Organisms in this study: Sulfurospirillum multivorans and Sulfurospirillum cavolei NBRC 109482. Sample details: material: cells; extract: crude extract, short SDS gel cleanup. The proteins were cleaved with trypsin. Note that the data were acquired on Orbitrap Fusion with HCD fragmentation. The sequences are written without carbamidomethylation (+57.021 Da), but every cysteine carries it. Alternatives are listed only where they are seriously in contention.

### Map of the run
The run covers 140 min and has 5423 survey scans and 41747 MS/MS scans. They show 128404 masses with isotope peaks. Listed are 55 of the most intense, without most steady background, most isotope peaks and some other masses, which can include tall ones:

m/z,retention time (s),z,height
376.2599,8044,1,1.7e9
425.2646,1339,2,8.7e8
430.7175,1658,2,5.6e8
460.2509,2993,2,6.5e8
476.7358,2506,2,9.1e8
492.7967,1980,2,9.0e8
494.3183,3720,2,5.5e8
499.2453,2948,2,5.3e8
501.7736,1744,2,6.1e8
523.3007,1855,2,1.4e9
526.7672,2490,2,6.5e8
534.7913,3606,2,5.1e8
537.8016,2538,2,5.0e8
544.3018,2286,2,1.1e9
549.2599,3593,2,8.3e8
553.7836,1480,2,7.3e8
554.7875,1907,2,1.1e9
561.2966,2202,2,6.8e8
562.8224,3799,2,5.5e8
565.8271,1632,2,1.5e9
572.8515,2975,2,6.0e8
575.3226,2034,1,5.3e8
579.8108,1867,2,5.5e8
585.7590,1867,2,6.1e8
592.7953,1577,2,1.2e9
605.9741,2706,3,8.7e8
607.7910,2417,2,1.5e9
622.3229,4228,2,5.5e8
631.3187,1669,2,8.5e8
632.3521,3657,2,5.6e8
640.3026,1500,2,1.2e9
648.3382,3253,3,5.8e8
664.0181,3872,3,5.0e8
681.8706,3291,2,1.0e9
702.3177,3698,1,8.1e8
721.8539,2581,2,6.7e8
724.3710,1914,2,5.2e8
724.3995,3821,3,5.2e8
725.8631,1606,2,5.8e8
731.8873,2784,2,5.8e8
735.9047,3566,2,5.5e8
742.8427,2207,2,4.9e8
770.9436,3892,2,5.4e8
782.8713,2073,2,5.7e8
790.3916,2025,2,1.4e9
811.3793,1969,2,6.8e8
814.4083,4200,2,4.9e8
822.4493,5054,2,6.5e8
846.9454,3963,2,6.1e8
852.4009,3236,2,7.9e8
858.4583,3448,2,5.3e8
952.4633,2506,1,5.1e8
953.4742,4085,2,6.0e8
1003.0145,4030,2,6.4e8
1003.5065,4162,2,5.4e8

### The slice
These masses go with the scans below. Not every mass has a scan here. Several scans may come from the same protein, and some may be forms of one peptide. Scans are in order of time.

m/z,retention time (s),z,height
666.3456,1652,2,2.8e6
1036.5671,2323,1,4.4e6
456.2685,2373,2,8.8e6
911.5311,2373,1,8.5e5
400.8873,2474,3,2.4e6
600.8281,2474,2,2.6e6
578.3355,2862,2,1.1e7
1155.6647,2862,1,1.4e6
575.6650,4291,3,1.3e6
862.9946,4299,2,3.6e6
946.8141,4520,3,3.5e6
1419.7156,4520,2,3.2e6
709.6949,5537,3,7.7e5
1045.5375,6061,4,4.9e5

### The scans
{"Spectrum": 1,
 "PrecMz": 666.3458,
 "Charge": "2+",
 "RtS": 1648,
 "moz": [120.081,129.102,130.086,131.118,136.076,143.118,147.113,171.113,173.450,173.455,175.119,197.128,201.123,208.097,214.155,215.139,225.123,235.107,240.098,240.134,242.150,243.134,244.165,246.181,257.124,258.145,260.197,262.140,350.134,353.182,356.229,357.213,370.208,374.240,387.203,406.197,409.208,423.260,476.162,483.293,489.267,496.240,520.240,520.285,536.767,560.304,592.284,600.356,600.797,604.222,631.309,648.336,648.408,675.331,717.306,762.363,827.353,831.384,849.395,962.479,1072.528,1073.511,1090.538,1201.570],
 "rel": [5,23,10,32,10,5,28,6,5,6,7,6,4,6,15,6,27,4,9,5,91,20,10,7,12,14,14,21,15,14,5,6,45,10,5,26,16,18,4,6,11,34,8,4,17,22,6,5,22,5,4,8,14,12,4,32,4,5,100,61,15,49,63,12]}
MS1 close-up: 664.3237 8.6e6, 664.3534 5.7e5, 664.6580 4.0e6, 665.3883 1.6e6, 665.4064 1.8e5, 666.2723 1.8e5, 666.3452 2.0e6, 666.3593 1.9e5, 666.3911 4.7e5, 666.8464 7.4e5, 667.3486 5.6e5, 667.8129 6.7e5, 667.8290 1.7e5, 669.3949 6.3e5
Top candidate: IQQLSSDADQVK [0.99]
Assigned peaks: 129.10 is y1-H2O | 130.09 is y1-NH3 | 147.11 is y1 | 201.12 is internal-LS | 214.16 is a2 | 225.12 is b2-NH3 | 242.15 is b2 | 246.18 is y2 | 257.12 is internal-QQ | 353.18 is b3-NH3 | 356.23 is y3-H2O | 357.21 is y3-NH3 | 370.21 is b3 | 374.24 is y3 | 483.29 is b4 | 489.27 is y4 | 536.77 is y10-H2O²⁺ | 560.30 is y5 | 600.80 is y11-H2O²⁺ | 675.33 is y6 | 762.36 is y7 | 831.38 is y8-H2O | 849.40 is y8 | 962.48 is y9 | 1072.53 is y10-H2O | 1073.51 is y10-NH3 | 1090.54 is y10 | 1201.57 is y11-NH3

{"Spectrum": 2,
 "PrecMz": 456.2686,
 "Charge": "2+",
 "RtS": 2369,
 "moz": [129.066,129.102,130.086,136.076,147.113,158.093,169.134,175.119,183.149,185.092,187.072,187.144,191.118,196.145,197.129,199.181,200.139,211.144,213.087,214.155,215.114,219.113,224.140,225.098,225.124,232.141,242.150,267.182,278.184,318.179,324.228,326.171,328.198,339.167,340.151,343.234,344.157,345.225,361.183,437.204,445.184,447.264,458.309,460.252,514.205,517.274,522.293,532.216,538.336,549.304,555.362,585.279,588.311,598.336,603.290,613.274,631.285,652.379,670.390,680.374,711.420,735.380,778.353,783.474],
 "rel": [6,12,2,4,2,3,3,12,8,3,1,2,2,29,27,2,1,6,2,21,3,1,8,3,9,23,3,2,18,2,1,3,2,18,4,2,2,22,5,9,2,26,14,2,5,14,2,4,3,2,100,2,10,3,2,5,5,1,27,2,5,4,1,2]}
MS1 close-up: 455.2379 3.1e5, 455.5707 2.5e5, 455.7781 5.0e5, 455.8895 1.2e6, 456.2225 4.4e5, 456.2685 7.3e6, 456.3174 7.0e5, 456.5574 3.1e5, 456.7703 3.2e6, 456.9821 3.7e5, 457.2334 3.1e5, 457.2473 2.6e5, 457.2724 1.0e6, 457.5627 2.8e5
Top candidate: QIDPLIGR [0.99]
Assigned peaks: 158.09 is y1-NH3 | 175.12 is y1 | 183.15 is internal-PL-CO | 185.09 is internal-DP-CO | 211.14 is internal-PL | 213.09 is internal-DP | 214.16 is a2 | 215.11 is y2-NH3 | 224.14 is b2-H2O | 225.12 is b2-NH3 | 232.14 is y2 | 242.15 is b2 | 278.18 is y5²⁺ | 324.23 is internal-PLI | 326.17 is internal-IDP | 328.20 is y3-NH3 | 339.17 is b3-H2O | 340.15 is b3-NH3 | 345.23 is y3 | 437.20 is b4-NH3 | 447.26 is p-H2O²⁺ | 458.31 is y4 | 538.34 is y5-NH3 | 549.30 is b5-H2O | 555.36 is y5 | 652.38 is y6-H2O | 670.39 is y6 | 783.47 is y7

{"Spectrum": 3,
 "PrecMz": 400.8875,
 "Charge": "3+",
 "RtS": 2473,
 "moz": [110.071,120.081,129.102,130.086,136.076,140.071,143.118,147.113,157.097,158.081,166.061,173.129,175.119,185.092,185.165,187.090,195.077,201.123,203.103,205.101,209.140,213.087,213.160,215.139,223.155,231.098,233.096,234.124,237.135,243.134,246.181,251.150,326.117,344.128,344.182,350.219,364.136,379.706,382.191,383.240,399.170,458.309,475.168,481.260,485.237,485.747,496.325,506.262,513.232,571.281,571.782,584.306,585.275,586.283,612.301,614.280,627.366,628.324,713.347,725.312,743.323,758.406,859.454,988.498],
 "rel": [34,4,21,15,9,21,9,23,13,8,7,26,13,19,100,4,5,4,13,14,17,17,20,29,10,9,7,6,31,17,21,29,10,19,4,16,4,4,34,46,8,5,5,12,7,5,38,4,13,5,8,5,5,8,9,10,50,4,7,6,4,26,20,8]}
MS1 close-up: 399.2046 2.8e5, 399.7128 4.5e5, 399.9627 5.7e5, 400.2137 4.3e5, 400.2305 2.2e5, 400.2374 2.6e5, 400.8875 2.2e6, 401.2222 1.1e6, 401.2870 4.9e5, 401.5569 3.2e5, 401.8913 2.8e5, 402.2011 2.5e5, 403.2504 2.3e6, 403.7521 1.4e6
Top candidate: VIETMMLHVK [0.99]
Assigned peaks: 110.07 is imm(H) | 129.10 is y1-H2O | 130.09 is y1-NH3 | 147.11 is y1 | 185.17 is a2 | 203.10 is internal-ET-CO | 205.10 is internal-TM-CO | 209.14 is internal-HV-CO | 213.09 is internal-ET-H2O | 213.16 is b2 | 215.14 is internal-IE-CO | 223.16 is internal-LH-CO | 231.10 is internal-ET | 233.10 is internal-TM | 237.14 is internal-HV | 243.13 is internal-IE | 246.18 is y2 | 251.15 is internal-LH | 344.18 is internal-IET | 350.22 is internal-LHV | 364.14 is internal-TMM | 379.71 is y6²⁺ | 382.19 is internal-MLH | 383.24 is y3 | 481.26 is internal-MLHV | 485.75 is y8-H2O²⁺ | 496.33 is y4 | 513.23 is internal-MMLH | 627.37 is y5 | 758.41 is y6 | 859.45 is y7 | 988.50 is y8

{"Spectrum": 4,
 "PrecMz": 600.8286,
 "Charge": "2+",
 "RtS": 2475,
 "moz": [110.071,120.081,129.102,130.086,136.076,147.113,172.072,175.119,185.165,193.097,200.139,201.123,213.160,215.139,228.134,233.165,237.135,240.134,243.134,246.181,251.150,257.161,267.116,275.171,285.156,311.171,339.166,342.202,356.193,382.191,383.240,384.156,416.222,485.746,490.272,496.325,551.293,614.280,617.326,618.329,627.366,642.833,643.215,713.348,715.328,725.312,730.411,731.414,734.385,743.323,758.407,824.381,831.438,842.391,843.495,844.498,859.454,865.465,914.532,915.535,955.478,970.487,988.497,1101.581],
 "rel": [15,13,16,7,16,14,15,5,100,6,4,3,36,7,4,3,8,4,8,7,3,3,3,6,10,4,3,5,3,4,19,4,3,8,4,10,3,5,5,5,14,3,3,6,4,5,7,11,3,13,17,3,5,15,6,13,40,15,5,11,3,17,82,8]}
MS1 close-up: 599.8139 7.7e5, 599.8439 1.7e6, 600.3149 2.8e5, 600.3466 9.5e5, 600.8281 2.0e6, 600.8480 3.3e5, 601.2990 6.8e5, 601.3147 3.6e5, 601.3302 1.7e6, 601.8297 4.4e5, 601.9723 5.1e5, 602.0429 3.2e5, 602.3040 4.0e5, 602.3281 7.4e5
Same neutral mass as scan 3, in a different charge state and at about the same time. Recurring here: that scan's y1, y2, y3, y4, y5, y6, y7 and y8.
Top candidate: VIETMMLHVK [0.99]
Assigned peaks: 110.07 is imm(H) | 129.10 is y1-H2O | 130.09 is y1-NH3 | 147.11 is y1 | 185.17 is a2 | 213.16 is b2 | 215.14 is internal-IE-CO | 237.14 is internal-HV | 243.13 is internal-IE | 246.18 is y2 | 251.15 is internal-LH | 342.20 is b3 | 382.19 is internal-MLH | 383.24 is y3 | 485.75 is y8-H2O²⁺ | 496.33 is y4 | 551.29 is y9²⁺ | 627.37 is y5 | 758.41 is y6 | 859.45 is y7 | 955.48 is b8 | 970.49 is y8-H2O | 988.50 is y8 | 1101.58 is y9

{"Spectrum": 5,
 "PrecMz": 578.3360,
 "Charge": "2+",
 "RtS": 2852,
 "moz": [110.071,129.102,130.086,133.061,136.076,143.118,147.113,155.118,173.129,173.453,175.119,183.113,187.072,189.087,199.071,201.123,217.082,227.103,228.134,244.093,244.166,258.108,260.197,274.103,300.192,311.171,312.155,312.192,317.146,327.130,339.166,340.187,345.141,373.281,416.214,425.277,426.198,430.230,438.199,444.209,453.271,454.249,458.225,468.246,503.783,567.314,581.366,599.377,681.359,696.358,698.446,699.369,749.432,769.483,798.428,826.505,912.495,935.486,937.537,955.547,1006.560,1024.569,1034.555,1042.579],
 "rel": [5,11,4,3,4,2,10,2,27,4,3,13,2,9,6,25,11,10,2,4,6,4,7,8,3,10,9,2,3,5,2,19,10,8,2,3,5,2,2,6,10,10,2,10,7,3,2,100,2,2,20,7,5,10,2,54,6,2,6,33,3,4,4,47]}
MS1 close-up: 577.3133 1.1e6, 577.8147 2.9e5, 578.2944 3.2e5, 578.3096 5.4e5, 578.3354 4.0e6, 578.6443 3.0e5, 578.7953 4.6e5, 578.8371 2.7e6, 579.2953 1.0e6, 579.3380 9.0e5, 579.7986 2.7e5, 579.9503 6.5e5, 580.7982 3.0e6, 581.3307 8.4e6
Top candidate: ISEGAVPEILK [0.99]
Assigned peaks: 129.10 is y1-H2O | 130.09 is y1-NH3 | 147.11 is y1 | 173.13 is a2 | 183.11 is b2-H2O | 187.07 is internal-EG | 189.09 is internal-SE-CO | 199.07 is internal-SE-H2O | 201.12 is b2 | 217.08 is internal-SE | 227.10 is internal-PE | 228.13 is internal-GAV | 258.11 is internal-EGA | 260.20 is y2 | 274.10 is internal-SEG | 300.19 is y5²⁺ | 312.16 is b3-H2O | 340.19 is internal-PEI | 345.14 is internal-SEGA | 373.28 is y3 | 430.23 is a5 | 453.27 is internal-PEIL | 458.23 is b5 | 581.37 is y5-H2O | 599.38 is y5 | 698.45 is y6 | 769.48 is y7 | 826.51 is y8 | 937.54 is y9-H2O | 955.55 is y9 | 1024.57 is y10-H2O | 1042.58 is y10

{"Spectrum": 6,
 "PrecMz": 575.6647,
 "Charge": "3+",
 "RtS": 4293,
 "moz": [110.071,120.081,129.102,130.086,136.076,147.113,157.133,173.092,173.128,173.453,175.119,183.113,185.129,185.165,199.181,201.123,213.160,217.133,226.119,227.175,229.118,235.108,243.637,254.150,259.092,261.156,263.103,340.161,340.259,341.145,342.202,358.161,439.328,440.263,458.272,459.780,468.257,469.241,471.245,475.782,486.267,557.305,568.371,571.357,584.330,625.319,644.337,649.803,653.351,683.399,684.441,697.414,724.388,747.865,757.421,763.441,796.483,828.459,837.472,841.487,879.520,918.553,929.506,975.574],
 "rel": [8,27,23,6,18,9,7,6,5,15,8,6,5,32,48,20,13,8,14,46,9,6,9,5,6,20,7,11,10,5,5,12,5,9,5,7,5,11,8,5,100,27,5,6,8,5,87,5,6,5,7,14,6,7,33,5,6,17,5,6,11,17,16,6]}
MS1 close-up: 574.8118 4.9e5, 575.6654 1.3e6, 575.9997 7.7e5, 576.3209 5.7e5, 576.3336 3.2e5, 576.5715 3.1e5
Top candidate: LLIVEEVTALSAPQNK [0.99]
Assigned peaks: 129.10 is y1-H2O | 130.09 is y1-NH3 | 147.11 is y1 | 157.13 is internal-AL-CO | 173.09 is internal-TA | 173.13 is internal-VT-CO | 183.11 is internal-VT-H2O | 185.13 is internal-AL | 185.17 is internal-IV-CO | 199.18 is a2 | 201.12 is internal-VT | 213.16 is internal-IV | 226.12 is internal-PQ | 227.18 is b2 | 229.12 is internal-VE | 243.64 is y4²⁺ | 259.09 is internal-EE | 261.16 is y2 | 340.16 is internal-PQN | 340.26 is b3 | 342.20 is internal-IVE | 358.16 is internal-VEE | 439.33 is b4 | 468.26 is y4-H2O | 469.24 is y4-NH3 | 471.25 is internal-IVEE | 486.27 is y4 | 557.31 is y5 | 568.37 is b5 | 644.34 is y6 | 697.41 is b6 | 757.42 is y7 | 796.48 is b7 | 828.46 is y8 | 879.52 is b8-H2O | 929.51 is y9

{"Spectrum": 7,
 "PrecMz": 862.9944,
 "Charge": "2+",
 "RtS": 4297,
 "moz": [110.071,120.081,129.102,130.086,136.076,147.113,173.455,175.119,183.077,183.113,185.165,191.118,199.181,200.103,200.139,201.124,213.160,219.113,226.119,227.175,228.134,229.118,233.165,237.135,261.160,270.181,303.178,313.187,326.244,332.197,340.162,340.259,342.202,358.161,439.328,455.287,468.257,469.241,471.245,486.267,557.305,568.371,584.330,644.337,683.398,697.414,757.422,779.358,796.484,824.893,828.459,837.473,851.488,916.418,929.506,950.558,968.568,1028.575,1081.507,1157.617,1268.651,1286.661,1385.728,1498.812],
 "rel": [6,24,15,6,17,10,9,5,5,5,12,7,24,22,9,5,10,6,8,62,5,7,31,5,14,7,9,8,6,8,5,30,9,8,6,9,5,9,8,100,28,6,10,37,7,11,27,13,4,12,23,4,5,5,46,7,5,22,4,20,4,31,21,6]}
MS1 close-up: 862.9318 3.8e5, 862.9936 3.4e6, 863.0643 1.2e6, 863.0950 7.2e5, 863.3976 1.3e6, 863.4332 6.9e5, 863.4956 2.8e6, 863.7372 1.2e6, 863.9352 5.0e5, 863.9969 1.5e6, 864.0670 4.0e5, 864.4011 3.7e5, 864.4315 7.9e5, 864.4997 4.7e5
Same neutral mass as scan 6, at another charge and at about the same time. The peaks in common include scan 6's y1, y2, y4, y5, y6, y7, y8 and y9.
Top candidate: LLIVEEVTALSAPQNK [0.99]
Assigned peaks: 129.10 is y1-H2O | 130.09 is y1-NH3 | 147.11 is y1 | 183.11 is internal-VT-H2O | 185.17 is internal-IV-CO | 199.18 is a2 | 201.12 is internal-VT | 213.16 is internal-IV | 226.12 is internal-PQ | 227.18 is b2 | 229.12 is internal-VE | 261.16 is y2 | 326.24 is internal-LIV | 340.16 is internal-PQN | 340.26 is b3 | 342.20 is internal-IVE | 358.16 is internal-VEE | 439.33 is b4 | 455.29 is internal-LIVE | 468.26 is y4-H2O | 469.24 is y4-NH3 | 471.25 is internal-IVEE | 486.27 is y4 | 557.31 is y5 | 568.37 is b5 | 644.34 is y6 | 697.41 is b6 | 757.42 is y7 | 796.48 is b7 | 828.46 is y8 | 929.51 is y9 | 950.56 is b9-H2O | 968.57 is b9 | 1028.58 is y10 | 1157.62 is y11 | 1268.65 is y12-H2O | 1286.66 is y12 | 1385.73 is y13 | 1498.81 is y14

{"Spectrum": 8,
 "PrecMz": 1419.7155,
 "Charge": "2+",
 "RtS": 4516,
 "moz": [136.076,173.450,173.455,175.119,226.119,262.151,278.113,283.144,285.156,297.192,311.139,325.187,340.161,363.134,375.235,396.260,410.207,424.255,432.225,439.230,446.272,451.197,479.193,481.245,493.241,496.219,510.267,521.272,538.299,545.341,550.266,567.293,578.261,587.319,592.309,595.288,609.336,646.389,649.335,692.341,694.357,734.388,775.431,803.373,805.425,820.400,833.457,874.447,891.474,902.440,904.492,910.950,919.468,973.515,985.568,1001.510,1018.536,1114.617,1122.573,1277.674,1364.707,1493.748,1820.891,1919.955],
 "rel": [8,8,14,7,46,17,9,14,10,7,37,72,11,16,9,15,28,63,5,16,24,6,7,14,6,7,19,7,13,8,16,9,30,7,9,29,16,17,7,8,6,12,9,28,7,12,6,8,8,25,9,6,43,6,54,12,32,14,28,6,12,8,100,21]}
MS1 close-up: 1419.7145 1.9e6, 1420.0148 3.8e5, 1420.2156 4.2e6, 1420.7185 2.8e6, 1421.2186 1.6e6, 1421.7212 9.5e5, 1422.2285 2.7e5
Top candidate: YFVANPQVVPTEESYEPLETVALSR [0.99]
Assigned peaks: 136.08 is imm(Y) | 175.12 is y1 | 226.12 is internal-PQ | 262.15 is y2 | 283.14 is a2 | 285.16 is internal-VAN | 311.14 is b2 | 325.19 is internal-PQV | 340.16 is internal-NPQ | 375.24 is y3 | 410.21 is b3 | 424.26 is internal-PQVV | 432.23 is internal-FVAN | 439.23 is internal-NPQV | 446.27 is y4 | 481.25 is b4 | 545.34 is y5 | 567.29 is a5 | 578.26 is b5-NH3 | 595.29 is b5 | 646.39 is y6 | 692.34 is b6 | 775.43 is y7 | 803.37 is b7-NH3 | 820.40 is b7 | 891.47 is a8 | 902.44 is b8-NH3 | 910.95 is y16²⁺ | 919.47 is b8 | 985.57 is y9 | 1001.51 is b9-NH3 | 1018.54 is b9 | 1114.62 is y10 | 1122.57 is y20²⁺ | 1277.67 is y11 | 1364.71 is y12 | 1493.75 is y13 | 1820.89 is y16 | 1919.96 is y17

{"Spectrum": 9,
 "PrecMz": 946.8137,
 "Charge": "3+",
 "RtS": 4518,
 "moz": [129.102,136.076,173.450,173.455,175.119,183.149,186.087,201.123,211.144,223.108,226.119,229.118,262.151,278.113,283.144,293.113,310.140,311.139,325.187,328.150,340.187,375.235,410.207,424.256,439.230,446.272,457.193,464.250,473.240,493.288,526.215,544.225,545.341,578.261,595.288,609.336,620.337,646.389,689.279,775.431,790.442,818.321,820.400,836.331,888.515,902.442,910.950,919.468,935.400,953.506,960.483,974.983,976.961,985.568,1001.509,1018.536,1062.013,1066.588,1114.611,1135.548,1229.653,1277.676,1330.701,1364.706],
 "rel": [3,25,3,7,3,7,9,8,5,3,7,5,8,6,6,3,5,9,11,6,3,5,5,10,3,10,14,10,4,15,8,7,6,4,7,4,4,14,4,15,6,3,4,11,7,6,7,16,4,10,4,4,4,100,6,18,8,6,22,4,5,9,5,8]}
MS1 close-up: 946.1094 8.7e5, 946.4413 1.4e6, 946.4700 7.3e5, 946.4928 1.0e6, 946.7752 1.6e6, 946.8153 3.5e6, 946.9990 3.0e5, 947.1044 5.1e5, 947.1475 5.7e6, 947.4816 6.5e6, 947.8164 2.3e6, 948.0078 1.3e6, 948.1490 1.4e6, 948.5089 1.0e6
Same neutral mass as scan 8, at another charge and at about the same time. Shared peaks include that scan's y5, y6, y7, y9, y10, y11, y12 and y16²⁺.
Top candidate: YFVANPQVVPTEESYEPLETVALSR [0.99]
Assigned peaks: 136.08 is imm(Y) | 175.12 is y1 | 183.15 is internal-PL-CO | 186.09 is internal-AN | 201.12 is internal-TV | 211.14 is internal-PL | 226.12 is internal-PQ | 262.15 is y2 | 283.14 is a2 | 293.11 is internal-YE | 310.14 is internal-PTE-H2O | 311.14 is b2 | 325.19 is internal-PQV | 328.15 is internal-PTE | 340.19 is internal-EPL | 375.24 is y3 | 410.21 is b3 | 424.26 is internal-PQVV | 439.23 is internal-NPQV | 446.27 is y4 | 457.19 is internal-PTEE | 493.29 is y9²⁺ | 544.23 is internal-PTEES | 545.34 is y5 | 578.26 is b5-NH3 | 595.29 is b5 | 646.39 is y6 | 775.43 is y7 | 820.40 is b7 | 888.52 is y8 | 902.44 is b8-NH3 | 910.95 is y16²⁺ | 919.47 is b8 | 960.48 is y17²⁺ | 985.57 is y9 | 1001.51 is b9-NH3 | 1018.54 is b9 | 1114.61 is y10 | 1277.68 is y11 | 1364.71 is y12

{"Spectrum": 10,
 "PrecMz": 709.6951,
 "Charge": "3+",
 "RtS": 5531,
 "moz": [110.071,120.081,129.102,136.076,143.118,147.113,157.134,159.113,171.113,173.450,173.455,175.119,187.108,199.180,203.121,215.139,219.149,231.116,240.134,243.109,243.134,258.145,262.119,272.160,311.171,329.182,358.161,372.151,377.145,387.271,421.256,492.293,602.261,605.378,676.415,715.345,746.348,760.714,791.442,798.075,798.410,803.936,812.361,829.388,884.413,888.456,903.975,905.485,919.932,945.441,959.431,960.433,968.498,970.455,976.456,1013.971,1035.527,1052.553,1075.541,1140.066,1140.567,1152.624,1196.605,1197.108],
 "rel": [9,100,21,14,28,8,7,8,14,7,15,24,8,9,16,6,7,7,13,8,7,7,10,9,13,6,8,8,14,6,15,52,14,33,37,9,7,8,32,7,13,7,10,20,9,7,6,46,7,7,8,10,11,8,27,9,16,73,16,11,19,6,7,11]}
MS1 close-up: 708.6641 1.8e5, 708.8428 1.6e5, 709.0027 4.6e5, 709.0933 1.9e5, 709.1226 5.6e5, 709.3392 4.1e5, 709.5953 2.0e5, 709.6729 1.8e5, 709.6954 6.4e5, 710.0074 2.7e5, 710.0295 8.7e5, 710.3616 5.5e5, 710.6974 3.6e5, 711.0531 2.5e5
Top candidate: MVNQELNFVFNDAIAFVR [0.99]
Assigned peaks: 120.08 is imm(F) | 175.12 is y1 | 203.12 is a2 | 215.14 is internal-EL-CO | 231.12 is b2 | 243.11 is internal-NQ | 243.13 is internal-EL | 262.12 is internal-NF | 372.15 is internal-NQE | 377.15 is internal-FND | 421.26 is y3 | 492.29 is y4 | 602.26 is b5 | 605.38 is y5 | 676.42 is y6 | 715.35 is b6 | 791.44 is y7 | 812.36 is b7-NH3 | 829.39 is b7 | 888.46 is y8-NH3 | 905.49 is y8 | 959.43 is b8-NH3 | 960.43 is b8-NH3 M+1 | 976.46 is b8 | 1035.53 is y9-NH3 | 1052.55 is y9

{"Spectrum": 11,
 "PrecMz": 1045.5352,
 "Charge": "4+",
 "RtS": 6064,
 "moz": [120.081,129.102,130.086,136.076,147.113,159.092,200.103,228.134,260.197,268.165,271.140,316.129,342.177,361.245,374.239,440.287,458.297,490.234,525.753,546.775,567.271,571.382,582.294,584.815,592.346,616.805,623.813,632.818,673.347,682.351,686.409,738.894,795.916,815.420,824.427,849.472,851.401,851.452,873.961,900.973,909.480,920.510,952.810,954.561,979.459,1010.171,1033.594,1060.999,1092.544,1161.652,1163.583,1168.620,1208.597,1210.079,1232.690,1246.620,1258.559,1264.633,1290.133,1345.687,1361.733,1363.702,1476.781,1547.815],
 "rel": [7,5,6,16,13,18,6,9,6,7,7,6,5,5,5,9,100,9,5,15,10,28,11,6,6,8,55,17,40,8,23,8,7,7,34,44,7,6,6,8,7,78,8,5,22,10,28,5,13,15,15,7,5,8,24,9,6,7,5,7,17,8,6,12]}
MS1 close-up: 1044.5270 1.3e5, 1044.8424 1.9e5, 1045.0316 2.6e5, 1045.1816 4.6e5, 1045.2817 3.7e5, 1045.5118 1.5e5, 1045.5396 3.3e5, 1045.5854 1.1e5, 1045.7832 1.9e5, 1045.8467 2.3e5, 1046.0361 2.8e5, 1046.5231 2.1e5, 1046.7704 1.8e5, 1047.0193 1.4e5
Top candidate: unassigned

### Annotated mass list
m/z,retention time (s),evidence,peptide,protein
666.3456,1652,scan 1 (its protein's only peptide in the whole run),IQQLSSDADQVK,Methyl-accepting chemotaxis protein (A0AA86E0P5) (rests on one peptide)
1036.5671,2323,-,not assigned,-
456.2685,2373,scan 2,QIDPLIGR,clpA
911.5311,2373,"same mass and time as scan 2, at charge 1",QIDPLIGR,clpA
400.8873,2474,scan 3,VIETMMLHVK,clpA
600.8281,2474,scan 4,VIETMMLHVK,clpA
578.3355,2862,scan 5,ISEGAVPEILK,clpA
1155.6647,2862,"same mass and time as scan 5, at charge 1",ISEGAVPEILK,clpA
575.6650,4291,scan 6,LLIVEEVTALSAPQNK,clpA
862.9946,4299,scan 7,LLIVEEVTALSAPQNK,clpA
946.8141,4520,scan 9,YFVANPQVVPTEESYEPLETVALSR,clpA
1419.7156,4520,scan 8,YFVANPQVVPTEESYEPLETVALSR,clpA
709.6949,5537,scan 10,MVNQELNFVFNDAIAFVR,clpA
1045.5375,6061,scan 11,not assigned,-

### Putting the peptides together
- Scans 2, 3, 4, 5, 6, 7, 8, 9 and 10: 6 peptides of Chaperone protein ClpB (clpA, A0AA86DYQ5). These scans cover residues 1-18, 61-95, 131-146, 173-180 and 220-230 of its 732 residues.